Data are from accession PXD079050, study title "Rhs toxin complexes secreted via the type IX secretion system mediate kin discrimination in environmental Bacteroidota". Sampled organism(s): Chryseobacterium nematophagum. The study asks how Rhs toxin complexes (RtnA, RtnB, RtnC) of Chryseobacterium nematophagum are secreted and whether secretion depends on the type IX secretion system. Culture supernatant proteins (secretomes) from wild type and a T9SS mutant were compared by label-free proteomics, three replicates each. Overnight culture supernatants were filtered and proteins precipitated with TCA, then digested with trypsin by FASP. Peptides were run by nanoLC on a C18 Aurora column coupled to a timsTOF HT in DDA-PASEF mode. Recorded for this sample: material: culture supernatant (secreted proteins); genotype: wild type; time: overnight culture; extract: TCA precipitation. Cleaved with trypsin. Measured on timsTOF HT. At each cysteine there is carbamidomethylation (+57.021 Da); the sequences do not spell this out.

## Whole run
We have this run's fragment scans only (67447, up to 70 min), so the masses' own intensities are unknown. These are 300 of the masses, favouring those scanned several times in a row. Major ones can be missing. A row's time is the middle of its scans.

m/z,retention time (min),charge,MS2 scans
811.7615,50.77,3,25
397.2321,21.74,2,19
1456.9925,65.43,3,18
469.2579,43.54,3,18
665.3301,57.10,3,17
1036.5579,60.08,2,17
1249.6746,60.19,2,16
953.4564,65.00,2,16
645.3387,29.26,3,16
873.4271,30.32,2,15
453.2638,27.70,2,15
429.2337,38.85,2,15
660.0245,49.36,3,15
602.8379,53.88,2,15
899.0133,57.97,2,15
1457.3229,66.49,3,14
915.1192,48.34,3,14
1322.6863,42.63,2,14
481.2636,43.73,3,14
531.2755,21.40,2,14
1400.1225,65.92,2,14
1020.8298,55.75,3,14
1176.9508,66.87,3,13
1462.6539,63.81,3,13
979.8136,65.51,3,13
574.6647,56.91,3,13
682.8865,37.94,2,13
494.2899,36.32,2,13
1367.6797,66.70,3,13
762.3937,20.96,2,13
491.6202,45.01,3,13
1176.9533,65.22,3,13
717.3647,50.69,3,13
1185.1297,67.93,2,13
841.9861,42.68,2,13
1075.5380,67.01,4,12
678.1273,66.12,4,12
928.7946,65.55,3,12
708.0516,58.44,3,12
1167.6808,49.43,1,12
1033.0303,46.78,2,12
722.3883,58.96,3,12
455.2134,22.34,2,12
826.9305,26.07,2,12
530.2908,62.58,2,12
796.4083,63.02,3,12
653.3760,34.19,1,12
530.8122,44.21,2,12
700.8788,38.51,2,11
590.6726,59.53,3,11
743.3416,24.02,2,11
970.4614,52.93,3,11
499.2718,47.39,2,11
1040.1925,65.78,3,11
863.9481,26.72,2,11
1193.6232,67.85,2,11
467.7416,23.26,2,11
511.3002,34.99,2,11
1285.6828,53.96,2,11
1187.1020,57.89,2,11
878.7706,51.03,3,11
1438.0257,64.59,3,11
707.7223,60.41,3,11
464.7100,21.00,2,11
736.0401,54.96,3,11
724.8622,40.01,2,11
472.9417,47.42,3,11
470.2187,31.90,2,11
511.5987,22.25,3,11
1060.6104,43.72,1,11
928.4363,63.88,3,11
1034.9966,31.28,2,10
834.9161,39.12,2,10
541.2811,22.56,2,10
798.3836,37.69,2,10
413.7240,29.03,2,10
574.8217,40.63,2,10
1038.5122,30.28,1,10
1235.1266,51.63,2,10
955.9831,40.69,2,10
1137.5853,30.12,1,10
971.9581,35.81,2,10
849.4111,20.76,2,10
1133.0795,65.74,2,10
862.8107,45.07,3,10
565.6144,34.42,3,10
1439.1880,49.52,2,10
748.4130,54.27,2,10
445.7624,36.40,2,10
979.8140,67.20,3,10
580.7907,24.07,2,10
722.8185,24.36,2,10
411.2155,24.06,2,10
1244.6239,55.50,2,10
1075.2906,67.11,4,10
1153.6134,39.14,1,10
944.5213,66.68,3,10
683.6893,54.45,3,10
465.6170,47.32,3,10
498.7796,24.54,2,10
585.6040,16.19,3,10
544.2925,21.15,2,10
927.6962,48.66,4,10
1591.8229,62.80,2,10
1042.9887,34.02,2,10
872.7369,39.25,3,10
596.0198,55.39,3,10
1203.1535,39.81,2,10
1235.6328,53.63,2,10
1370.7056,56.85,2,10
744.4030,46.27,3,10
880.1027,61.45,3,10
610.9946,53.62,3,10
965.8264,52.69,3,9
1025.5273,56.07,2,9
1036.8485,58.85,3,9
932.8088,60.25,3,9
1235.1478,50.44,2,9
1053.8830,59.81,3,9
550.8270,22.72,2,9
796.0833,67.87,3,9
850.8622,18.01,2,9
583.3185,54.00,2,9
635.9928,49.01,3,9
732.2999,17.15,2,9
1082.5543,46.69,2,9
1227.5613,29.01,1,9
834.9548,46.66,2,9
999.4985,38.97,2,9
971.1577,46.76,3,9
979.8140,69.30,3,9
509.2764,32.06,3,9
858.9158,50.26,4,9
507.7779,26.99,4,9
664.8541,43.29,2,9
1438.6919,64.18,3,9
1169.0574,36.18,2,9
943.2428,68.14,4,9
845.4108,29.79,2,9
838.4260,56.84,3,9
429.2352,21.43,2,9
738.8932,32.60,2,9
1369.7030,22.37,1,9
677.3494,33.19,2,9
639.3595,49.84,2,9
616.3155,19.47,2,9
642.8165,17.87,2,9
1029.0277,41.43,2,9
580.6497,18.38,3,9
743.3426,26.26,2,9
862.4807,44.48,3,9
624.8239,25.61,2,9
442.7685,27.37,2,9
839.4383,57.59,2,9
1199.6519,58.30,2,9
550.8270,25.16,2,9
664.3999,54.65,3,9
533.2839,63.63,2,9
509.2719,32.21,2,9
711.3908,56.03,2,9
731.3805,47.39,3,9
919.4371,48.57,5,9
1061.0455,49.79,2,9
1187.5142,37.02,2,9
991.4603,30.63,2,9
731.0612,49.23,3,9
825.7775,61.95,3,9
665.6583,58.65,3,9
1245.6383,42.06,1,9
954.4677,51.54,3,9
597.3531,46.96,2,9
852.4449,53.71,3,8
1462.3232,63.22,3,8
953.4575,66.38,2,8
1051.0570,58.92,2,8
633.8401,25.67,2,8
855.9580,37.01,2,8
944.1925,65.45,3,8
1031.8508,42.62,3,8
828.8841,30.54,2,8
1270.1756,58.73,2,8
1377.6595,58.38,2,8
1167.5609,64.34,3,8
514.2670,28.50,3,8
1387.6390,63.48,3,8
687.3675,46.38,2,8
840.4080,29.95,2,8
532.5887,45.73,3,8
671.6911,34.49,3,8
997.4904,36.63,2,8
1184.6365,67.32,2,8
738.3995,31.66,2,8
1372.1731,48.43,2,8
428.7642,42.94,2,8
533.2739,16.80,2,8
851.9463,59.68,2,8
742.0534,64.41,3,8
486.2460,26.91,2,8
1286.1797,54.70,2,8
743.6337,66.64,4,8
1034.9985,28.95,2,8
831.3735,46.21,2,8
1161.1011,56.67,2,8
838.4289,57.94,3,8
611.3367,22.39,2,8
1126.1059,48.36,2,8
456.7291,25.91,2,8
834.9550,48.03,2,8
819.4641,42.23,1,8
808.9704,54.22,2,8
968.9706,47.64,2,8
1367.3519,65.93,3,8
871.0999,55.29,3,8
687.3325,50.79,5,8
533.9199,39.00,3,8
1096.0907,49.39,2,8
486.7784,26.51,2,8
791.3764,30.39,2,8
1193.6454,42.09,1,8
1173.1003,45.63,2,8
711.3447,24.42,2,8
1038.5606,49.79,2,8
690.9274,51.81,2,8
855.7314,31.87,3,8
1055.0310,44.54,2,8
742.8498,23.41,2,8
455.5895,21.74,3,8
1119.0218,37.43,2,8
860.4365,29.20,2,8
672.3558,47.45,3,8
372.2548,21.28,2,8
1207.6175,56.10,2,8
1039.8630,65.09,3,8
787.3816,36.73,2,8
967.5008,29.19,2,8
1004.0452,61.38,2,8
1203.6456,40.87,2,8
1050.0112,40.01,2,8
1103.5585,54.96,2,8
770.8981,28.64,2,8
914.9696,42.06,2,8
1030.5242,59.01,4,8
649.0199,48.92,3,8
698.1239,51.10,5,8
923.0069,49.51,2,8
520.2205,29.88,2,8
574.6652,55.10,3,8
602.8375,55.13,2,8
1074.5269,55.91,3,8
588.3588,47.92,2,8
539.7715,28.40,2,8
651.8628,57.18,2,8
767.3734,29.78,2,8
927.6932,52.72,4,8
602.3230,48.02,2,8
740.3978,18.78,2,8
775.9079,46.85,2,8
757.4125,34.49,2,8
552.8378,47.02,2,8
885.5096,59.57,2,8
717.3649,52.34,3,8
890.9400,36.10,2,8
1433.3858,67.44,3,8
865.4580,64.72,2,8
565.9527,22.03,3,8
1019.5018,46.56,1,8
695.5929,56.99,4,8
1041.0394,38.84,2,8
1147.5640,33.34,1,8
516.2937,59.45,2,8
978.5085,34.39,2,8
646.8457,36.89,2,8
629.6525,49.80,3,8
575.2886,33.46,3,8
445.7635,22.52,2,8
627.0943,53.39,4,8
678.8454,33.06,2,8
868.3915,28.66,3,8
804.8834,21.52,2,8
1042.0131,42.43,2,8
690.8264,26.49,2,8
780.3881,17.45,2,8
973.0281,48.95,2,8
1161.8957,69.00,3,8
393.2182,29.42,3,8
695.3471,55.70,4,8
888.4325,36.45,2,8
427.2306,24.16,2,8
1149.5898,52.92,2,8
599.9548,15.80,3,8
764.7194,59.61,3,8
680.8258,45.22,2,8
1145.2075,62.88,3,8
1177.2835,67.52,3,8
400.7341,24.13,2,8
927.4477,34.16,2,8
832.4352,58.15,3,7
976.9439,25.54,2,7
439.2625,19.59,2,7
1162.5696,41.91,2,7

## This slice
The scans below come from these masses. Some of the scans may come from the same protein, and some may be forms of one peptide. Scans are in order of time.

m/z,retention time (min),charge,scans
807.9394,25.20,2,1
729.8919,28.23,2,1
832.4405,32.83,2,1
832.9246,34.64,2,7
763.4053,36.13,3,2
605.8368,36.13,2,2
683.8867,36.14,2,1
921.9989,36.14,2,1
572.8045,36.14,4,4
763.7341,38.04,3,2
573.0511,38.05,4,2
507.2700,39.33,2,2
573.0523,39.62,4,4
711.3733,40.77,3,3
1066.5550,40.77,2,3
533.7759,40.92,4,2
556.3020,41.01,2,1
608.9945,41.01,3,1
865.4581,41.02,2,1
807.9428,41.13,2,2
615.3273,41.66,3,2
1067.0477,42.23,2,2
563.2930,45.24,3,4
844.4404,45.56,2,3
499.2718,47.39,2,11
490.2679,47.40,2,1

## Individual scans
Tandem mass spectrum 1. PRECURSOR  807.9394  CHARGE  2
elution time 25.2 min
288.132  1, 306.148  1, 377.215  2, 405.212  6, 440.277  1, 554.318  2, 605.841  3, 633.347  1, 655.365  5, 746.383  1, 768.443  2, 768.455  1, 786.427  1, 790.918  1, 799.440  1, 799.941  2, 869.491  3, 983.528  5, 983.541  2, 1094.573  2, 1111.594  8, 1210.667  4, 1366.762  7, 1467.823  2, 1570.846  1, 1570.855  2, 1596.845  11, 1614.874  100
Plausible peptides:
* FTGVVQNTITNHKR: 99%
From: RHS repeat-associated core domain-containing protein (D1632_15395, A0A3M7L9P9)
Annotated peaks: 440.277: y3, 554.318: y4, 655.365: y5, 768.443: y6, 869.491: y7, 983.541: y8, 1111.594: y9, 1210.667: y10, 605.841: y10 2+, 1366.762: y12, 1467.823: y13, 306.148: b3, 405.212: b4, 746.383: b7, 1094.573: y9-NH3, 288.132: b3-H2O, 799.440: precursor-NH3 2+, 1614.874: precursor, 799.941: precursor-NH3 2+ isotope

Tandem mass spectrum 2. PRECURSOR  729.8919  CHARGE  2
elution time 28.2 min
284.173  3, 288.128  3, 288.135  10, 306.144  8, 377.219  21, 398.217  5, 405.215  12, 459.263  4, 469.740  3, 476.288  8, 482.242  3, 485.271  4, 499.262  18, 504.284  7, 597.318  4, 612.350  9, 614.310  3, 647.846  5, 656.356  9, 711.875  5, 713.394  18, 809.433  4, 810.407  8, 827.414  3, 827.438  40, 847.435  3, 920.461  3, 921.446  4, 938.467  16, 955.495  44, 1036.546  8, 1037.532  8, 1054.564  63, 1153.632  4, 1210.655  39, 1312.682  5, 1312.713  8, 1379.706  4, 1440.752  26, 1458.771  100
Against scan 1, the neutral mass is about 156.10 Da lighter. Recurring here: scan 1's b3 and b4. Moved by the same mass: that scan's y4 to 398.217 (y3 here), y5 to 499.262 (y4 here), y6 to 612.350 (y5 here), y7 to 713.394 (y6 here), y8 to 827.438 (y7 here).
Plausible peptides:
* FTGVVQNTITNHK: 99%
From: RHS repeat-associated core domain-containing protein (D1632_15395, A0A3M7L9P9)
Annotated peaks: 284.173: y2, 398.217: y3, 499.262: y4, 612.350: y5, 713.394: y6, 827.438: y7, 955.495: y8, 1054.564: y9, 1153.632: y10, 1210.655: y11, 656.356: y12 2+, 306.144: b3, 405.215: b4, 504.284: b5, 847.435: b8, 1312.682: b12, 482.242: y4-NH3, 809.433: y7-H2O, 810.407: y7-NH3, 938.467: y8-NH3, 469.740: y8-NH3 2+, 1036.546: y9-H2O, 1037.532: y9-NH3, 597.318: y11-NH3 2+, 647.846: y12-NH3 2+, 288.135: b3-H2O, 377.219: a4, 476.288: a5, 1458.771: precursor

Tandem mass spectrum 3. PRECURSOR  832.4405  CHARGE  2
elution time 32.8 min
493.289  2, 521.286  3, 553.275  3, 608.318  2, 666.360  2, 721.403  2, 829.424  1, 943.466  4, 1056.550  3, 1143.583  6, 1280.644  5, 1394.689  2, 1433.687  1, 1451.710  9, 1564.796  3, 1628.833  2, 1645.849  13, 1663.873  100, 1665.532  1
Plausible peptides:
* VIGNHSINYLGGYTR: 99%
From: RHS repeat-associated core domain-containing protein (D1632_15395, A0A3M7L9P9)
Annotated peaks: 553.275: y5, 666.360: y6, 829.424: y7, 943.466: y8, 1056.550: y9, 1143.583: y10, 1280.644: y11, 1394.689: y12, 1451.710: y13, 1564.796: y14, 521.286: b5, 608.318: b6, 721.403: b7, 1433.687: y13-H2O, 493.289: a5, 1663.873: precursor

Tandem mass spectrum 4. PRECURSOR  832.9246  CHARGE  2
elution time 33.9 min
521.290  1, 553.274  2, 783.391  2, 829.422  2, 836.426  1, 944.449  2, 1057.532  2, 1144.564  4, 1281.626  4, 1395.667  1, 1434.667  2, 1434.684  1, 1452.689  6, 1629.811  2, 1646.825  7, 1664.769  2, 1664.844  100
Compared with scan 3, this peptide measures about 0.97 Da heavier. The peaks in common include scan 3's y5 and y7. Shifted by that mass: that scan's y8 to 944.449, y9 to 1057.532, y10 to 1144.564, y11 to 1281.626, y12 to 1395.667.
Plausible peptides:
* VIGNHSIN[Deamidated]YLGGYTR: 99%
From: RHS repeat-associated core domain-containing protein (D1632_15395, A0A3M7L9P9)
Annotated peaks: 553.274: y5, 829.422: y7, 944.449: y8, 1057.532: y9, 1144.564: y10, 1281.626: y11, 1395.667: y12, 1452.689: y13, 783.391: y14 2+, 836.426: b8, 1434.684: y13-H2O, 1664.844: precursor

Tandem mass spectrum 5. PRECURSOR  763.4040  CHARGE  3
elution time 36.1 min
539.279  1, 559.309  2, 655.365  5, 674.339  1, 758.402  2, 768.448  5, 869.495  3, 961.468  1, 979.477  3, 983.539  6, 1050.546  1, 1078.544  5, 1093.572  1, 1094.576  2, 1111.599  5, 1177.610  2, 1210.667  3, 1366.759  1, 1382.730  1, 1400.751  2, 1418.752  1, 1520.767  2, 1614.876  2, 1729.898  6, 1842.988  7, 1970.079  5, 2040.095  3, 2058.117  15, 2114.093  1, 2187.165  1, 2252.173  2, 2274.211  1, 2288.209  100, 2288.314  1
Compared with scan 1, this peptide measures about 673.33 Da heavier. The peaks in common include that scan's y5, y6, y7, y8, y9, y10 and y12. Moved by the same mass: scan 1's b3 to 979.477 (b9 here), b4 to 1078.544 (b10 here).
Plausible peptides:
* TESKLDFTGVVQNTITNHKR: 99%
From: RHS repeat-associated core domain-containing protein (D1632_15395, A0A3M7L9P9)
Annotated peaks: 655.365: y5, 768.448: y6, 869.495: y7, 983.539: y8, 1111.599: y9, 1210.667: y10, 1366.759: y12, 1614.876: y14, 1729.898: y15, 1842.988: y16, 2058.117: y18, 2187.165: y19, 559.309: b5, 674.339: b6, 979.477: b9, 1078.544: b10, 1177.610: b11, 1520.767: b14, 2114.093: b19, 1094.576: y9-NH3, 2040.095: y18-H2O, 961.468: b9-H2O, 1050.546: a10, 2288.209: precursor

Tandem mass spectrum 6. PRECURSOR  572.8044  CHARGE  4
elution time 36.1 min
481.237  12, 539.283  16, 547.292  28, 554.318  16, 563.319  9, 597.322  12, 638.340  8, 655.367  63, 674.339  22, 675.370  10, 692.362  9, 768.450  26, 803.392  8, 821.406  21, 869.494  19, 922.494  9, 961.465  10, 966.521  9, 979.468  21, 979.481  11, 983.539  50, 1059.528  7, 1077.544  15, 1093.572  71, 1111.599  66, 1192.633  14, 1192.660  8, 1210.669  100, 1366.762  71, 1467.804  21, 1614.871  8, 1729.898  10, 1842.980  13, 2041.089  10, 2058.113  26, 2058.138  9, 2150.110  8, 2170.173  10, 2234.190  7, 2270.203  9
Same neutral mass as scan 5, at another charge and at about the same time. Shared peaks include scan 5's y8, y9, y10, y12, y14, y15, y16 and y18.
Plausible peptides:
* TESKLDFTGVVQNTITNHKR: 99%
From: RHS repeat-associated core domain-containing protein (D1632_15395, A0A3M7L9P9)
Annotated peaks: 554.318: y4, 655.367: y5, 768.450: y6, 869.494: y7, 983.539: y8, 1111.599: y9, 1210.669: y10, 1366.762: y12, 1467.804: y13, 1614.871: y14, 1729.898: y15, 1842.980: y16, 2058.113: y18, 674.339: b6, 821.406: b7, 979.468: b9, 638.340: y5-NH3, 966.521: y8-NH3, 547.292: y9-H2O 2+, 1192.660: y10-H2O, 597.322: y10-NH3 2+, 675.370: y12-NH3 2+, 2041.089: y18-NH3, 803.392: b7-H2O, 961.465: b9-H2O, 481.237: b9-H2O 2+

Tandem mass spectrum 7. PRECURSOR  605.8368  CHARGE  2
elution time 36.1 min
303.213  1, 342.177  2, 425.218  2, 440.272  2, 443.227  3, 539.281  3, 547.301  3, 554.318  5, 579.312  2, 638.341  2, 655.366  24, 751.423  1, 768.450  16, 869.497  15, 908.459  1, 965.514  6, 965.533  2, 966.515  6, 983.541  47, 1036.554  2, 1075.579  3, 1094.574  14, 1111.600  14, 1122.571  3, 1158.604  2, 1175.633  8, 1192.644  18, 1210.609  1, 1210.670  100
Against scan 1, the neutral mass is about 404.21 Da lighter. Shared peaks include that scan's y3, y4, y5, y6, y7, y8 and y9. Shifted by that mass: that scan's b7 to 342.177 (b3 here).
Plausible peptides:
* VQNTITNHKR: 99%
From: RHS repeat-associated core domain-containing protein (D1632_15395, A0A3M7L9P9)
Annotated peaks: 303.213: y2, 440.272: y3, 554.318: y4, 655.366: y5, 768.450: y6, 869.497: y7, 983.541: y8, 1111.600: y9, 342.177: b3, 443.227: b4, 908.459: b8, 1036.554: b9, 638.341: y5-NH3, 751.423: y6-NH3, 965.533: y8-H2O, 966.515: y8-NH3, 1094.574: y9-NH3, 547.301: y9-H2O 2+, 425.218: b4-H2O, 539.281: b5-NH3, 1210.670: precursor

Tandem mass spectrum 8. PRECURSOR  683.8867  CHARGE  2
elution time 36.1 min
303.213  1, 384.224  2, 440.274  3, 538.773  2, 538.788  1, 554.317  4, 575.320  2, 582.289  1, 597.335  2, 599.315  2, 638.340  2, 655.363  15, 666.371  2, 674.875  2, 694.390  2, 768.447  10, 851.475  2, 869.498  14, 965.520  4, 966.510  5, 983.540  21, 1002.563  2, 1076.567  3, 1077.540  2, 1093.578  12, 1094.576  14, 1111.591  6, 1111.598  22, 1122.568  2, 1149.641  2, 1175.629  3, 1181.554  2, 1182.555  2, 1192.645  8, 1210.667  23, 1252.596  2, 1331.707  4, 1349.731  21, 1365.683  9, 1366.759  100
Against scan 7, this peptide measures about 156.10 Da heavier. Recurring here: scan 7's y2, y3, y4, y5, y6, y7, y8 and y9. Moved by the same mass: that scan's b4 to 599.315 (b6 here), b9 to 1192.645 (b11 here).
Plausible peptides:
* GVVQNTITNHKR: 99%
From: RHS repeat-associated core domain-containing protein (D1632_15395, A0A3M7L9P9)
Annotated peaks: 303.213: y2, 440.274: y3, 554.317: y4, 655.363: y5, 768.447: y6, 869.498: y7, 983.540: y8, 1111.598: y9, 1210.667: y10, 384.224: b4, 599.315: b6, 1192.645: b11, 638.340: y5-NH3, 965.520: y8-H2O, 966.510: y8-NH3, 1093.578: y9-H2O, 1094.576: y9-NH3, 582.289: b6-NH3, 694.390: b7-H2O, 1175.629: b11-NH3, 674.875: precursor-H2O 2+, 1366.759: precursor

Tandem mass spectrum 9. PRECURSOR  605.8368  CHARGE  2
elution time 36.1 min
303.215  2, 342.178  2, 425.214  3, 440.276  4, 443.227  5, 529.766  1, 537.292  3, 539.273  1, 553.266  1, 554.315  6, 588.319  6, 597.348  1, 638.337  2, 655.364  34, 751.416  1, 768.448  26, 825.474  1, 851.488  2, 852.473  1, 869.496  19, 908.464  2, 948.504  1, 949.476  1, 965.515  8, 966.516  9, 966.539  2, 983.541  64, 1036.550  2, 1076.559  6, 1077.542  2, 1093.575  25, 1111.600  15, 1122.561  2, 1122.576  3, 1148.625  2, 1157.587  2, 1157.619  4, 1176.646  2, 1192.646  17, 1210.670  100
Same precursor as scan 7 and at about the same time. Shared peaks include scan 7's y2, y3, y4, y5, y6, y7, y8 and y9.
Plausible peptides:
* VQNTITNHKR: 99%
From: RHS repeat-associated core domain-containing protein (D1632_15395, A0A3M7L9P9)
Annotated peaks: 303.215: y2, 440.276: y3, 554.315: y4, 655.364: y5, 768.448: y6, 869.496: y7, 983.541: y8, 1111.600: y9, 342.178: b3, 443.227: b4, 908.464: b8, 1036.550: b9, 537.292: y4-NH3, 638.337: y5-NH3, 751.416: y6-NH3, 851.488: y7-H2O, 852.473: y7-NH3, 966.516: y8-NH3, 425.214: b4-H2O, 1210.670: precursor

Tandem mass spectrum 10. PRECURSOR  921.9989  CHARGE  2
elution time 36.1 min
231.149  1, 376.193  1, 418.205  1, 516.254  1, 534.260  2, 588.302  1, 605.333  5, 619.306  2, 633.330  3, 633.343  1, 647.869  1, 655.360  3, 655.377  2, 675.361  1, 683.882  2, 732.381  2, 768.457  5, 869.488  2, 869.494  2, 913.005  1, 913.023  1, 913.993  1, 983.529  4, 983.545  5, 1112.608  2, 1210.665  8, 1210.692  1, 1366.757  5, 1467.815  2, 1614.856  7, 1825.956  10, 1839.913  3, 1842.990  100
Against scan 1, this peptide measures about 228.12 Da heavier. Recurring here: scan 1's y5, y6, y7, y8, y10, y12 and y13. Moved by the same mass: scan 1's b3 to 534.260 (b5 here), b4 to 633.330 (b6 here).
Plausible peptides:
* LDFTGVVQNTITNHKR: 99%
From: RHS repeat-associated core domain-containing protein (D1632_15395, A0A3M7L9P9)
Annotated peaks: 655.360: y5, 768.457: y6, 869.494: y7, 983.545: y8, 1210.665: y10, 655.377: y11 2+, 1366.757: y12, 683.882: y12 2+, 1467.815: y13, 1614.856: y14, 376.193: b3, 534.260: b5, 633.330: b6, 732.381: b7, 675.361: y12-NH3 2+, 516.254: b5-H2O, 605.333: a6, 913.005: precursor-H2O 2+, 1842.990: precursor

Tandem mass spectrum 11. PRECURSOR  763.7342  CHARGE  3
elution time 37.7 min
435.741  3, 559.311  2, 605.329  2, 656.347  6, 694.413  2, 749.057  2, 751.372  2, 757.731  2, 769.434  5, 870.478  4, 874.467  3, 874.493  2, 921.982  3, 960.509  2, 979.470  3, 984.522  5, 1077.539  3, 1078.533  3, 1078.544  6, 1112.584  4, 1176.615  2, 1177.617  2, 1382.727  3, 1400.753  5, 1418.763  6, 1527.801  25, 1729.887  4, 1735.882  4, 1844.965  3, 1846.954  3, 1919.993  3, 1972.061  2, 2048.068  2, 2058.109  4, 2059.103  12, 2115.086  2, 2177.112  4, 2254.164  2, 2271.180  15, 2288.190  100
Against scan 5, the neutral mass is about 0.99 Da heavier. Shared peaks include that scan's b5, b9, b10 and b11. Moved by the same mass: scan 5's b19 to 2115.086, y5 to 656.347, y6 to 769.434, y7 to 870.478, y8 to 984.522.
Plausible peptides:
* TESKLDFTGVVQNTITN[Deamidated]HKR: 85%
* another sequence or form: 15%
From: RHS repeat-associated core domain-containing protein (D1632_15395, A0A3M7L9P9)
Annotated peaks: 656.347: y5, 769.434: y6, 870.478: y7, 435.741: y7 2+, 984.522: y8, 1112.584: y9, 1972.061: y17, 2059.103: y18, 559.311: b5, 979.470: b9, 1078.544: b10, 1177.617: b11, 2115.086: b19, 757.731: precursor-H2O 3+

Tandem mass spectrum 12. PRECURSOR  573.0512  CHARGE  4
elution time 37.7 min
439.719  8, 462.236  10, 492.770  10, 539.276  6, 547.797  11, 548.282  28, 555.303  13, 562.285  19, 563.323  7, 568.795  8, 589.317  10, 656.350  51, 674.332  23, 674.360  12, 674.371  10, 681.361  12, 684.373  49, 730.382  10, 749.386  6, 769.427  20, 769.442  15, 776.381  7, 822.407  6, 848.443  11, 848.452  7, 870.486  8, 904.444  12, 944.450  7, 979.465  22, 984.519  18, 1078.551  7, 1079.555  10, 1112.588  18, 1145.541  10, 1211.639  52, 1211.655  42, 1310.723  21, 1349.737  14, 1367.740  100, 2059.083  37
The same neutral mass as scan 11, in a different charge state and at about the same time. Shared peaks include that scan's b9, b10, y5, y6, y7, y8, y9 and y18.
Plausible peptides:
* TESKLDFTGVVQNTITN[Deamidated]HKR: 75%
* another sequence or form: 25%
From: RHS repeat-associated core domain-containing protein (D1632_15395, A0A3M7L9P9), if the peptide is right
Annotated peaks: 555.303: y4, 656.350: y5, 769.427: y6, 870.486: y7, 984.519: y8, 492.770: y8 2+, 1112.588: y9, 1211.655: y10, 1310.723: y11, 1367.740: y12, 684.373: y12 2+, 2059.083: y18, 674.332: b6, 979.465: b9, 1078.551: b10, 589.317: b11 2+, 547.797: y9-H2O 2+, 548.282: y9-NH3 2+, 1349.737: y12-H2O, 904.444: b8-H2O, 568.795: precursor-NH3 4+, 1079.555: b10 isotope

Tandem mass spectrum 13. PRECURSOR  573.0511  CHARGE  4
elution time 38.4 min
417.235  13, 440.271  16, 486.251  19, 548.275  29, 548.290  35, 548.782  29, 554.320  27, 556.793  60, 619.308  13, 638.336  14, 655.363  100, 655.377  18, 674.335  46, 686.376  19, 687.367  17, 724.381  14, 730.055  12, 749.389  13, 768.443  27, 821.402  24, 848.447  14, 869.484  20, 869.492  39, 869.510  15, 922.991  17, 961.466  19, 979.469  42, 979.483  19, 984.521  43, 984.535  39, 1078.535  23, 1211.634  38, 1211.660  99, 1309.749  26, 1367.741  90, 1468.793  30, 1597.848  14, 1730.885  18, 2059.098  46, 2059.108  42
The same neutral mass as scan 11, in a different charge state. A modification may sit on another residue here, which would move the fragments between the two sites. Recurring here: scan 11's b9, b10, y8 and y18.
Plausible peptides:
* TESKLDFTGVVQN[Deamidated]TITNHKR: 95%
From: RHS repeat-associated core domain-containing protein (D1632_15395, A0A3M7L9P9)
Annotated peaks: 440.271: y3, 554.320: y4, 655.363: y5, 768.443: y6, 869.492: y7, 984.521: y8, 556.793: y9 2+, 1211.660: y10, 1367.741: y12, 1468.793: y13, 1730.885: y15, 2059.098: y18, 730.055: y19 3+, 674.335: b6, 821.402: b7, 979.469: b9, 1078.535: b10, 638.336: y5-NH3, 548.275: y9-NH3 2+, 1597.848: y14-H2O, 961.466: b9-H2O, 548.782: y9-NH3 2+ isotope

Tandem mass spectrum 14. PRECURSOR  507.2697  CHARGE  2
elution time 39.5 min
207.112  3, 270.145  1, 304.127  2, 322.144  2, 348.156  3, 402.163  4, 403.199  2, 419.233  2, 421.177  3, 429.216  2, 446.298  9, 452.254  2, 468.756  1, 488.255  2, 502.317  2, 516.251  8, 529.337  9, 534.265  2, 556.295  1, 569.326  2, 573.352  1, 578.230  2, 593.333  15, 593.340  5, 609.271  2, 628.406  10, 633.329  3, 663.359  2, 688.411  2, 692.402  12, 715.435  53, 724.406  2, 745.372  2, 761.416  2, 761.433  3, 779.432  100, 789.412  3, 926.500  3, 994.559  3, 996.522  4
Plausible peptides:
* SFSVM[Oxidation]SLVK: 99%
From: RHS repeat-associated core domain-containing protein (D1632_15395, A0A3M7L9P9)
Annotated peaks: 446.298: y4, 593.333: y5, 692.402: y6, 779.432: y7, 926.500: y8, 322.144: b3, 529.337: y5-CH4SO, 628.406: y6-CH4SO, 715.435: y7-CH4SO, 761.416: y7-H2O, 304.127: b3-H2O, 403.199: b4-H2O, 207.112: a2, 348.156: M[Oxidation]SL internal, 421.177: SVM[Oxidation]S internal

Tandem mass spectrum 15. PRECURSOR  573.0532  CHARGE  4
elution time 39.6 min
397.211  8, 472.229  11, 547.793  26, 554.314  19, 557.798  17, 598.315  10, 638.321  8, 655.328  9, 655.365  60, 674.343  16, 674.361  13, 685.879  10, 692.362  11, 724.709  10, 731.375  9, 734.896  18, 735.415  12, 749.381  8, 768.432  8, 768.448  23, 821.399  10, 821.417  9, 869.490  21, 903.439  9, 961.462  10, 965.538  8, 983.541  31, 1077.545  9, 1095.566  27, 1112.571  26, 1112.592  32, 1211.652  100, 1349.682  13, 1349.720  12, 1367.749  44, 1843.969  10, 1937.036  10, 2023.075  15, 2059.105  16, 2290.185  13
Same precursor as scan 13. A modification may sit on another residue here, which would move the fragments between the two sites. The peaks in common include that scan's b7, y4, y5, y6, y7, y10, y12 and y18.
Plausible peptides:
* TESKLDFTGVVQ[Deamidated]NTITNHKR: 95%
From: RHS repeat-associated core domain-containing protein (D1632_15395, A0A3M7L9P9)
Annotated peaks: 554.314: y4, 655.365: y5, 768.448: y6, 869.490: y7, 983.541: y8, 1112.571: y9, 1211.652: y10, 1367.749: y12, 734.896: y13 2+, 1843.969: y16, 2059.105: y18, 674.343: b6, 821.399: b7, 965.538: y8-H2O, 1095.566: y9-NH3, 547.793: y9-H2O 2+, 1349.720: y12-H2O, 961.462: b9-H2O

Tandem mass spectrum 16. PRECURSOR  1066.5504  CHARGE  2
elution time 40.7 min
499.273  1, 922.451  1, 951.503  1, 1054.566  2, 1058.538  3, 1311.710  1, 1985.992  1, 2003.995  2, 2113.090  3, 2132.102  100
Plausible peptides:
* TESKLDFTGVVQNTITNHK: 90%
From: RHS repeat-associated core domain-containing protein (D1632_15395, A0A3M7L9P9)
Annotated peaks: 1054.566: y9, 1311.710: y12, 951.503: y17 2+, 922.451: b8, 1985.992: b18, 2132.102: precursor

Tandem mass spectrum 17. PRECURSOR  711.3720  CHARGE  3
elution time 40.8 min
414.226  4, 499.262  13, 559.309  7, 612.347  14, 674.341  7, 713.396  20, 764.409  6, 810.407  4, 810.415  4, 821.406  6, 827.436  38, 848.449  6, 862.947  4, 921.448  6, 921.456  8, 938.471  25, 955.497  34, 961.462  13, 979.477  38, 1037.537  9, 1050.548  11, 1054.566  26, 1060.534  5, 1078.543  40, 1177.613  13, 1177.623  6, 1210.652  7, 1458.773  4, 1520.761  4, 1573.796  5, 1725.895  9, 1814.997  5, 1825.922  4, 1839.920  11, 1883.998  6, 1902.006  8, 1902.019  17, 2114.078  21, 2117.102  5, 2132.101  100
Compared with scan 6, the neutral mass is about 156.09 Da lighter. The peaks in common include scan 6's b6, b7 and b9. Shifted by that mass: scan 6's y5 to 499.262 (y4 here), y6 to 612.347 (y5 here), y7 to 713.396 (y6 here), y8 to 827.436 (y7 here), y9 to 955.497 (y8 here).
Plausible peptides:
* TESKLDFTGVVQNTITNHK: 99%
From: RHS repeat-associated core domain-containing protein (D1632_15395, A0A3M7L9P9)
Annotated peaks: 499.262: y4, 612.347: y5, 713.396: y6, 827.436: y7, 414.226: y7 2+, 955.497: y8, 1054.566: y9, 1210.652: y11, 1458.773: y13, 1573.796: y14, 1902.006: y17, 559.309: b5, 674.341: b6, 821.406: b7, 979.477: b9, 1078.543: b10, 1177.613: b11, 1520.761: b14, 810.407: y7-NH3, 938.471: y8-NH3, 1037.537: y9-NH3, 1883.998: y17-H2O, 961.462: b9-H2O, 1060.534: b10-H2O, 1050.548: a10, 2132.101: precursor

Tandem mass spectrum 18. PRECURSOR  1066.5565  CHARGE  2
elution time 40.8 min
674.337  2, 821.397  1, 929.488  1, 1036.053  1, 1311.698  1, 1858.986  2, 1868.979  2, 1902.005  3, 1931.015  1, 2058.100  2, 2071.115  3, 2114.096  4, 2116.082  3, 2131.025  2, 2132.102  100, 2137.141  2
Same neutral mass as scan 17, at another charge and at about the same time. Recurring here: scan 17's b6, b7 and y17.
Plausible peptides:
* TESKLDFTGVVQNTITNHK: 60%
* another sequence or form: 40%
From: RHS repeat-associated core domain-containing protein (D1632_15395, A0A3M7L9P9), if the peptide is right
Annotated peaks: 1311.698: y12, 1902.005: y17, 674.337: b6, 821.397: b7, 2132.102: precursor

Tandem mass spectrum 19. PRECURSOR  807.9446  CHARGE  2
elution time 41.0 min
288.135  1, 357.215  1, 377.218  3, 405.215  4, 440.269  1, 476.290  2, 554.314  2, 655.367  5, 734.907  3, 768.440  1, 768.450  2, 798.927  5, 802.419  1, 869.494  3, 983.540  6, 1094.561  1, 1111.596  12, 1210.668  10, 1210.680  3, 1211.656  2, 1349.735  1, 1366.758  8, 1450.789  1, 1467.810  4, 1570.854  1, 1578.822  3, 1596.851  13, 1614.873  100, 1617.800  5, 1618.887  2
The same precursor as scan 1, but 16 min later. Recurring here: scan 1's y5, y6, y7, y8, y9, y10, y12 and y13.
Plausible peptides:
* FTGVVQNTITNHKR: 99%
From: RHS repeat-associated core domain-containing protein (D1632_15395, A0A3M7L9P9)
Annotated peaks: 440.269: y3, 554.314: y4, 655.367: y5, 768.450: y6, 869.494: y7, 983.540: y8, 1111.596: y9, 1210.668: y10, 1366.758: y12, 1467.810: y13, 405.215: b4, 1094.561: y9-NH3, 1349.735: y12-NH3, 1450.789: y13-NH3, 288.135: b3-H2O, 377.218: a4, 798.927: precursor-H2O 2+, 1614.873: precursor, 357.215: TGVV internal

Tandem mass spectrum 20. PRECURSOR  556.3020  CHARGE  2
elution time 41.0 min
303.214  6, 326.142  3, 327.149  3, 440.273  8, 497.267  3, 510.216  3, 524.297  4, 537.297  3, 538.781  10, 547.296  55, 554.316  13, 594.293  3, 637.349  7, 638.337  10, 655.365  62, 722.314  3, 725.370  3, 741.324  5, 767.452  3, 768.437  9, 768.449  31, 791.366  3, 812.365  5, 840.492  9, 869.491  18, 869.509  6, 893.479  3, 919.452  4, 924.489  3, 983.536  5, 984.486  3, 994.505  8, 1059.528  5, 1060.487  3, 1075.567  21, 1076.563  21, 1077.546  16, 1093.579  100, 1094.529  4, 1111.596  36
Compared with scan 7, the neutral mass is about 99.07 Da lighter. Recurring here: that scan's y2, y3, y4, y5, y6, y7 and y8.
Plausible peptides:
* QNTITNHKR: 99%
From: RHS repeat-associated core domain-containing protein (D1632_15395, A0A3M7L9P9)
Annotated peaks: 303.214: y2, 440.273: y3, 554.316: y4, 655.365: y5, 768.449: y6, 869.491: y7, 983.536: y8, 637.349: y5-H2O, 638.337: y5-NH3, 326.142: b3-H2O, 547.296: precursor-H2O 2+, 1111.596: precursor

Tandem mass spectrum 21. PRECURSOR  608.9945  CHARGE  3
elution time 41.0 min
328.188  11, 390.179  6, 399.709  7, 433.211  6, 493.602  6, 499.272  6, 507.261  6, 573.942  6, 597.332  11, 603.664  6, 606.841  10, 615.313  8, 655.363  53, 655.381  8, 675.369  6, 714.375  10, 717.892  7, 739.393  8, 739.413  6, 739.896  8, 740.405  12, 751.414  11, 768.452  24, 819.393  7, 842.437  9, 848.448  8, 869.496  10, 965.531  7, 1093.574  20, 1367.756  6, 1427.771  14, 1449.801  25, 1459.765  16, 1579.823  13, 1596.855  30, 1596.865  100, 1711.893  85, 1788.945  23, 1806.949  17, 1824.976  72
Plausible peptides:
* LDFT[Dehydrated]GVVQNTITNHKR: 40%
* LDFTGVVQNT[Dehydrated]ITNHKR: 25%
* LD[Dehydrated]FTGVVQNTITNHKR: 10%
* another sequence or form: 25%
From: RHS repeat-associated core domain-containing protein (D1632_15395, A0A3M7L9P9), if the peptide is right
Annotated peaks for the first candidate: 655.363: y5, 328.188: y5 2+, 768.452: y6, 869.496: y7, 1449.801: y13, 1596.865: y14, 1711.893: y15, 615.313: b6, 714.375: b7, 842.437: b8, 751.414: y6-NH3, 965.531: y8-H2O, 1093.574: y9-H2O, 597.332: y10-NH3 2+, 675.369: y12-NH3 2+, 1579.823: y14-NH3, 1824.976: precursor

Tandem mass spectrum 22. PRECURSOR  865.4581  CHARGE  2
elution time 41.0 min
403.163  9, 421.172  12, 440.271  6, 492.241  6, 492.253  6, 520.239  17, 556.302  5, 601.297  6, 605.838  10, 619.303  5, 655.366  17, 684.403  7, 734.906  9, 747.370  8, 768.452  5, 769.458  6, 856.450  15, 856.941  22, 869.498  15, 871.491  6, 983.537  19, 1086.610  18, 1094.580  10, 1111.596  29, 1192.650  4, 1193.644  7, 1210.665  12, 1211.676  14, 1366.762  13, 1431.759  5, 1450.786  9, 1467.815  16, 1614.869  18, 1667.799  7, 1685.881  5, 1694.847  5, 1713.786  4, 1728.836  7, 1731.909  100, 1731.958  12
Compared with scan 10, this peptide measures about 113.08 Da lighter. The peaks in common include that scan's y5, y6, y7, y8, y10, y12, y13 and y14. Moved by the same mass: that scan's b5 to 421.172 (b4 here), b6 to 520.239 (b5 here), b7 to 619.303 (b6 here).
Plausible peptides:
* DFTGVVQNTITNHKR: 99%
From: RHS repeat-associated core domain-containing protein (D1632_15395, A0A3M7L9P9)
Annotated peaks: 440.271: y3, 655.366: y5, 768.452: y6, 869.498: y7, 983.537: y8, 1111.596: y9, 556.302: y9 2+, 1210.665: y10, 605.838: y10 2+, 1366.762: y12, 1467.815: y13, 1614.869: y14, 421.172: b4, 520.239: b5, 619.303: b6, 747.370: b7, 1094.580: y9-NH3, 1192.650: y10-H2O, 1193.644: y10-NH3, 1450.786: y13-NH3, 403.163: b4-H2O, 601.297: b6-H2O, 856.450: precursor-H2O 2+, 856.941: precursor-NH3 2+, 1211.676: y10 isotope

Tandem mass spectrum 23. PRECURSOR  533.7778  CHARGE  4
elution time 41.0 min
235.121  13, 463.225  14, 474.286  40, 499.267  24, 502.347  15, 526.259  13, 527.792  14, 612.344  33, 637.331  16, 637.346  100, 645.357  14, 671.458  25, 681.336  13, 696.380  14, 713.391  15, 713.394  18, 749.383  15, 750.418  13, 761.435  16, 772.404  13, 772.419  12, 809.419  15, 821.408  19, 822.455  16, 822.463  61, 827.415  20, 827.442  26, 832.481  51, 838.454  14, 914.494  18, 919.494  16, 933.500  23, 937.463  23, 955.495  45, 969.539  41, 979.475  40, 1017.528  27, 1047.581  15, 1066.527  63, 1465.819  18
The same neutral mass as scan 17, at another charge and at about the same time. The peaks in common include that scan's b7, b9, y4, y5, y6, y7 and y8.
Plausible peptides:
* TESKLDFTGVVQNTITNHK: 90%
From: RHS repeat-associated core domain-containing protein (D1632_15395, A0A3M7L9P9)
Annotated peaks: 499.267: y4, 612.344: y5, 713.394: y6, 827.442: y7, 955.495: y8, 527.792: y9 2+, 821.408: b7, 979.475: b9, 696.380: y6-NH3, 809.419: y7-H2O

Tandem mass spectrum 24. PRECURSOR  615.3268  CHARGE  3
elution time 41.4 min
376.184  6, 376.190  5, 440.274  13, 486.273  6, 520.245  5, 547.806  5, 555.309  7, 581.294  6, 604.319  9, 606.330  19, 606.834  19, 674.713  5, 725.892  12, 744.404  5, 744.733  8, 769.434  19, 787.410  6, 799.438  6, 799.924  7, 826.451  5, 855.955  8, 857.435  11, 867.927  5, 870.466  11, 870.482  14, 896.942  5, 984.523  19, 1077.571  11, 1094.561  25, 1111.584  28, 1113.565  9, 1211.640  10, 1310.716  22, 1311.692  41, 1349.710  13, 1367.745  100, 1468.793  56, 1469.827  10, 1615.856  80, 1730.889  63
Relative to scan 10, the neutral mass is about 0.98 Da heavier. Shared peaks include scan 10's b3. Moved by the same mass: scan 10's y6 to 769.434, y7 to 870.482, y8 to 984.523, y12 to 1367.745, y13 to 1468.793.
Plausible peptides:
* LDFTGVVQNTITN[Deamidated]HKR: 98%
From: RHS repeat-associated core domain-containing protein (D1632_15395, A0A3M7L9P9)
Annotated peaks: 440.274: y3, 769.434: y6, 870.482: y7, 984.523: y8, 606.330: y10 2+, 1310.716: y11, 1367.745: y12, 1468.793: y13, 1615.856: y14, 1730.889: y15, 376.184: b3, 725.892: y13-H2O 2+, 799.924: y14-NH3 2+, 857.435: y15-NH3 2+, 606.834: y10 2+ isotope

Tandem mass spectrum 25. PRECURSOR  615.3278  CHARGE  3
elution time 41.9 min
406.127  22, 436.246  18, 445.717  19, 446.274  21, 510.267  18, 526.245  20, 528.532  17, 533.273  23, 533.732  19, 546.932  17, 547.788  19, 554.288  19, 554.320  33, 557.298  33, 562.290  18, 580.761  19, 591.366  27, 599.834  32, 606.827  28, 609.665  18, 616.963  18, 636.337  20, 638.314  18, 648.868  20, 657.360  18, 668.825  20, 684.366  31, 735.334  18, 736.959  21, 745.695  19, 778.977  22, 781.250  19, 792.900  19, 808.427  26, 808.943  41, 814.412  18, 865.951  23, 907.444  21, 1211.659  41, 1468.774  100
Plausible peptides:
* LDFTGVVQ[Deamidated]NTITNHKR: 45%
* LDFTGVVQN[Deamidated]TITNHKR: 20%
* another sequence or form: 35%
From: RHS repeat-associated core domain-containing protein (D1632_15395, A0A3M7L9P9), if the peptide is right
Annotated peaks for the first candidate: 554.320: y4, 1211.659: y10, 684.366: y12 2+, 1468.774: y13, 808.427: y14 2+, 865.951: y15 2+, 547.788: y9-H2O 2+

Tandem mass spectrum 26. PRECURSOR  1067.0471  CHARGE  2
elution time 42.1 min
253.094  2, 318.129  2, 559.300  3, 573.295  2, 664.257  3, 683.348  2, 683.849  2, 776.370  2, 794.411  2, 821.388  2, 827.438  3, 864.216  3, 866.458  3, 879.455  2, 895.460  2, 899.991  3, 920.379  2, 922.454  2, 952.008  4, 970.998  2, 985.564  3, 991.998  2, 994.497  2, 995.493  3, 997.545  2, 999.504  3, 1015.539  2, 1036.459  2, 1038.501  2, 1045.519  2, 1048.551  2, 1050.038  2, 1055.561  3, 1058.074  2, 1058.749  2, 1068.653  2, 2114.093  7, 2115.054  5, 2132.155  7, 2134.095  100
Compared with scan 17, this peptide measures about 0.99 Da heavier. Shared peaks include scan 17's b5, b7 and y7. Moved by the same mass: that scan's y9 to 1055.561.
Plausible peptides:
* TESKLDFTGVVQ[Deamidated]NTITNHK: 65%
* another sequence or form: 35%
From: RHS repeat-associated core domain-containing protein (D1632_15395, A0A3M7L9P9), if the peptide is right
Annotated peaks: 827.438: y7, 1055.561: y9, 952.008: y17 2+, 318.129: b3, 559.300: b5, 821.388: b7, 922.454: b8, 1038.501: y9-NH3

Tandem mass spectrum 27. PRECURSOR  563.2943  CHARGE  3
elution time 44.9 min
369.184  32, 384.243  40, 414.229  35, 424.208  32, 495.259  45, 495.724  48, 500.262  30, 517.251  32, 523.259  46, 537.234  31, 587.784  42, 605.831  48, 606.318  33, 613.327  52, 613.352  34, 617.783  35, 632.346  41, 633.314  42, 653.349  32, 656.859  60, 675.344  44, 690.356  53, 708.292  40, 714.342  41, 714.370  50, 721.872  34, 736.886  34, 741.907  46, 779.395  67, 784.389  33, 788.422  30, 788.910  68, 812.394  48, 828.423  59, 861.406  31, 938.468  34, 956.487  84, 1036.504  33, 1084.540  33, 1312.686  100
Compared with scan 24, this peptide measures about 156.10 Da lighter. Shifted by that mass: scan 24's y6 to 613.327 (y5 here), y7 to 714.370 (y6 here), y8 to 828.423 (y7 here), y13 to 1312.686 (y12 here).
Plausible peptides:
* LDFTGVVQNTITN[Deamidated]HK: 80%
* another sequence or form: 20%
From: RHS repeat-associated core domain-containing protein (D1632_15395, A0A3M7L9P9), if the peptide is right
Annotated peaks: 613.327: y5, 714.370: y6, 828.423: y7, 956.487: y8, 606.318: y11 2+, 1312.686: y12, 656.859: y12 2+, 633.314: b6, 938.468: y8-H2O, 721.872: y13-NH3 2+, 779.395: y14-NH3 2+

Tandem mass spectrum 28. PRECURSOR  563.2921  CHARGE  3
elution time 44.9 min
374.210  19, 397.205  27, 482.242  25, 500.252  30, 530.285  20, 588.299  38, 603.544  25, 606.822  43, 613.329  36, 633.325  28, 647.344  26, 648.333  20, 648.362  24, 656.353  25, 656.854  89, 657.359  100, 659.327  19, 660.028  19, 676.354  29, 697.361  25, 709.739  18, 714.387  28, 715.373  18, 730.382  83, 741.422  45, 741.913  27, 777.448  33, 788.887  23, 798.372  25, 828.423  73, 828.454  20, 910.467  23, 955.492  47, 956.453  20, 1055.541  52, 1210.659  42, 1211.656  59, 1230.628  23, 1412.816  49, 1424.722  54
Relative to scan 24, this peptide measures about 156.10 Da lighter. Moved by the same mass: scan 24's y6 to 613.329 (y5 here), y7 to 714.387 (y6 here), y8 to 828.423 (y7 here), y12 to 1211.656 (y11 here).
Plausible peptides:
* LDFTGVVQNTITN[Deamidated]HK: 95%
From: RHS repeat-associated core domain-containing protein (D1632_15395, A0A3M7L9P9)
Annotated peaks: 500.252: y4, 613.329: y5, 714.387: y6, 828.423: y7, 1055.541: y9, 1211.656: y11, 656.854: y12 2+, 730.382: y13 2+, 633.325: b6, 482.242: y4-H2O, 697.361: y6-NH3, 648.333: y12-NH3 2+, 657.359: y12 2+ isotope

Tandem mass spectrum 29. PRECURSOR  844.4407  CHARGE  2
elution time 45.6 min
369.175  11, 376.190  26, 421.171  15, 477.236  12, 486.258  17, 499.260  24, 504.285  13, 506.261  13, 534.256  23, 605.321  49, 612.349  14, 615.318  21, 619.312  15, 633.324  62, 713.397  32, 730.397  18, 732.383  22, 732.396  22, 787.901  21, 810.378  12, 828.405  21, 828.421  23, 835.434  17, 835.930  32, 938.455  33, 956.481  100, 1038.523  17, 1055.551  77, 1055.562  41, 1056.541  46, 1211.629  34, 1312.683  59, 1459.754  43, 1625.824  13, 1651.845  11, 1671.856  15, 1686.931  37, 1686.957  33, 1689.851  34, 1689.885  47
Same neutral mass as scan 28, in a different charge state. A modification may sit on another residue here, which would move the fragments between the two sites. Shared peaks include scan 28's b6, y7, y9 and y11.
Plausible peptides:
* LDFTGVVQN[Deamidated]TITNHK: 95%
From: RHS repeat-associated core domain-containing protein (D1632_15395, A0A3M7L9P9)
Annotated peaks: 499.260: y4, 612.349: y5, 713.397: y6, 828.421: y7, 956.481: y8, 1055.551: y9, 1211.629: y11, 1312.683: y12, 1459.754: y13, 787.901: y14 2+, 376.190: b3, 477.236: b4, 534.256: b5, 633.324: b6, 732.396: b7, 938.455: y8-H2O, 1038.523: y9-NH3, 615.318: b6-H2O, 506.261: a5, 835.434: precursor-H2O 2+, 835.930: precursor-NH3 2+, 421.171: DFTG internal

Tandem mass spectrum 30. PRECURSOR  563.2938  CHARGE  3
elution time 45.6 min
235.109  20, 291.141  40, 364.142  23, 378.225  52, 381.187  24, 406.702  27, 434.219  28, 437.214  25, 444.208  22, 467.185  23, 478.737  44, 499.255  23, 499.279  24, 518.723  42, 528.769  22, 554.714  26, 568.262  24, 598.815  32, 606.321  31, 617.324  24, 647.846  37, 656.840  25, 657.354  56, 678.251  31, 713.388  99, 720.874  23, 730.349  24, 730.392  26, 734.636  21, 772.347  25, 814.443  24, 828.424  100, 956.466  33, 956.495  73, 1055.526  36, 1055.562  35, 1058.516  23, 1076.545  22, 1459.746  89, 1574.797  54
Same precursor as scan 28. A modification may sit on another residue here, which would move the fragments between the two sites. The peaks in common include that scan's y7, y9, y12 2+ and y13 2+.
Plausible peptides:
* LDFTGVVQN[Deamidated]TITNHK: 95%
From: RHS repeat-associated core domain-containing protein (D1632_15395, A0A3M7L9P9)
Annotated peaks: 499.255: y4, 713.388: y6, 828.424: y7, 956.466: y8, 478.737: y8 2+, 1055.562: y9, 606.321: y11 2+, 656.840: y12 2+, 1459.746: y13, 730.392: y13 2+, 1574.797: y14, 1076.545: b10, 381.187: y3-NH3, 647.846: y12-H2O 2+, 1058.516: b10-H2O, 444.208: VQN[Deamidated]T internal

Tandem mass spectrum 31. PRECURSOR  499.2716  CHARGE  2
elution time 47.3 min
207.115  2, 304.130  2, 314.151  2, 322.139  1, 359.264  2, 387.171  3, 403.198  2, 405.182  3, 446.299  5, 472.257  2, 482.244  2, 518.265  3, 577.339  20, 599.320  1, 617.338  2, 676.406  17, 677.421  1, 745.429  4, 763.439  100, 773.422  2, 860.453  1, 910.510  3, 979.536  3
Compared with scan 14, the neutral mass is about 16.00 Da lighter. Recurring here: scan 14's b3 and y4. Moved by the same mass: scan 14's y5 to 577.339, y6 to 676.406, y7 to 763.439, y8 to 910.510.
Plausible peptides:
* SFSVMSLVK: 99%
From: RHS repeat-associated core domain-containing protein (D1632_15395, A0A3M7L9P9)
Annotated peaks: 359.264: y3, 446.299: y4, 577.339: y5, 676.406: y6, 763.439: y7, 910.510: y8, 322.139: b3, 745.429: y7-H2O, 304.130: b3-H2O, 403.198: b4-H2O, 207.115: a2, 405.182: SVMS internal

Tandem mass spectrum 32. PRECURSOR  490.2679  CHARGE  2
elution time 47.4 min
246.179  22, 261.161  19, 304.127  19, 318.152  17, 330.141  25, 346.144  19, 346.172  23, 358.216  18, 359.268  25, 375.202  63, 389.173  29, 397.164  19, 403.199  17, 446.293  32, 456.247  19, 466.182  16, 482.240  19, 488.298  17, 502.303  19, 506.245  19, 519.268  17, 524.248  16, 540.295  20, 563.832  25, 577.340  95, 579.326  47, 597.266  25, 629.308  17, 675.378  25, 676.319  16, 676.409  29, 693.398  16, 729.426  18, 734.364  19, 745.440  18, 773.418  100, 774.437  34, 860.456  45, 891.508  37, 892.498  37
Compared with scan 31, the neutral mass is about 18.01 Da lighter. The peaks in common include that scan's y3, y4, y5 and y6. Moved by the same mass: that scan's b3 to 304.127, y7 to 745.440, y8 to 892.498.
Plausible peptides:
* SFS[Dehydrated]VMSLVK: 85%
* another sequence or form: 15%
From: RHS repeat-associated core domain-containing protein (D1632_15395, A0A3M7L9P9)
Annotated peaks: 246.179: y2, 359.268: y3, 446.293: y4, 577.340: y5, 676.409: y6, 745.440: y7, 892.498: y8, 304.127: b3, 403.199: b4, 734.364: b7, 375.202: a4, 318.152: VMS internal

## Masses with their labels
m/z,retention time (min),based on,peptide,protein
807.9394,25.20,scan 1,FTGVVQNTITNHKR,RHS repeat-associated core domain-containing protein (A0A3M7L9P9)
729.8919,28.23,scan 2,FTGVVQNTITNHK,RHS repeat-associated core domain-containing protein (A0A3M7L9P9)
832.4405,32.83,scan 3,VIGNHSINYLGGYTR,RHS repeat-associated core domain-containing protein (A0A3M7L9P9)
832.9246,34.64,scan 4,VIGNHSIN[Deamidated]YLGGYTR,RHS repeat-associated core domain-containing protein (A0A3M7L9P9)
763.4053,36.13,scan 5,TESKLDFTGVVQNTITNHKR,RHS repeat-associated core domain-containing protein (A0A3M7L9P9)
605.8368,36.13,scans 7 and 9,VQNTITNHKR,RHS repeat-associated core domain-containing protein (A0A3M7L9P9)
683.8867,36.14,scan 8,GVVQNTITNHKR,RHS repeat-associated core domain-containing protein (A0A3M7L9P9)
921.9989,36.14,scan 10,LDFTGVVQNTITNHKR,RHS repeat-associated core domain-containing protein (A0A3M7L9P9)
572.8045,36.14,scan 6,TESKLDFTGVVQNTITNHKR,RHS repeat-associated core domain-containing protein (A0A3M7L9P9)
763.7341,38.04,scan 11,TESKLDFTGVVQNTITN[Deamidated]HKR,RHS repeat-associated core domain-containing protein (A0A3M7L9P9)
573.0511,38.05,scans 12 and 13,TESKLDFTGVVQN[Deamidated]TITNHKR,RHS repeat-associated core domain-containing protein (A0A3M7L9P9)
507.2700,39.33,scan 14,SFSVM[Oxidation]SLVK,RHS repeat-associated core domain-containing protein (A0A3M7L9P9)
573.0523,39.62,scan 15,TESKLDFTGVVQ[Deamidated]NTITNHKR,RHS repeat-associated core domain-containing protein (A0A3M7L9P9)
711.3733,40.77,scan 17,TESKLDFTGVVQNTITNHK,RHS repeat-associated core domain-containing protein (A0A3M7L9P9)
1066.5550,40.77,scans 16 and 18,TESKLDFTGVVQNTITNHK,RHS repeat-associated core domain-containing protein (A0A3M7L9P9)
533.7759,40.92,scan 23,TESKLDFTGVVQNTITNHK,RHS repeat-associated core domain-containing protein (A0A3M7L9P9)
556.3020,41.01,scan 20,QNTITNHKR,RHS repeat-associated core domain-containing protein (A0A3M7L9P9)
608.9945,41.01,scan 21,LDFT[Dehydrated]GVVQNTITNHKR (only a guess),"RHS repeat-associated core domain-containing protein (A0A3M7L9P9), if the peptide is right"
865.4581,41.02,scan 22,DFTGVVQNTITNHKR,RHS repeat-associated core domain-containing protein (A0A3M7L9P9)
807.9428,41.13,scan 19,FTGVVQNTITNHKR,RHS repeat-associated core domain-containing protein (A0A3M7L9P9)
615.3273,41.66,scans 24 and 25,LDFTGVVQNTITN[Deamidated]HKR,RHS repeat-associated core domain-containing protein (A0A3M7L9P9)
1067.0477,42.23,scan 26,TESKLDFTGVVQ[Deamidated]NTITNHK (uncertain),"RHS repeat-associated core domain-containing protein (A0A3M7L9P9), if the peptide is right"
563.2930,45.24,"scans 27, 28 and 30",LDFTGVVQN[Deamidated]TITNHK,RHS repeat-associated core domain-containing protein (A0A3M7L9P9)
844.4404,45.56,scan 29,LDFTGVVQN[Deamidated]TITNHK,RHS repeat-associated core domain-containing protein (A0A3M7L9P9)
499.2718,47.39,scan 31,SFSVMSLVK,RHS repeat-associated core domain-containing protein (A0A3M7L9P9)
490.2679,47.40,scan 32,SFS[Dehydrated]VMSLVK,RHS repeat-associated core domain-containing protein (A0A3M7L9P9)

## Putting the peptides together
- Scans 1, 2, 3, 4, 5, 6, 7, 8, 9, 10, 11, 13, 14, 15, 16, 17, 19, 20, 22, 23, 24, 28, 29, 30, 31 and 32: 12 peptides of RHS repeat-associated core domain-containing protein (D1632_15395, A0A3M7L9P9). These scans cover residues 413-421 and 441-475 of its 1097 residues. Scans 12, 18, 21, 25, 26 and 27 may belong here too.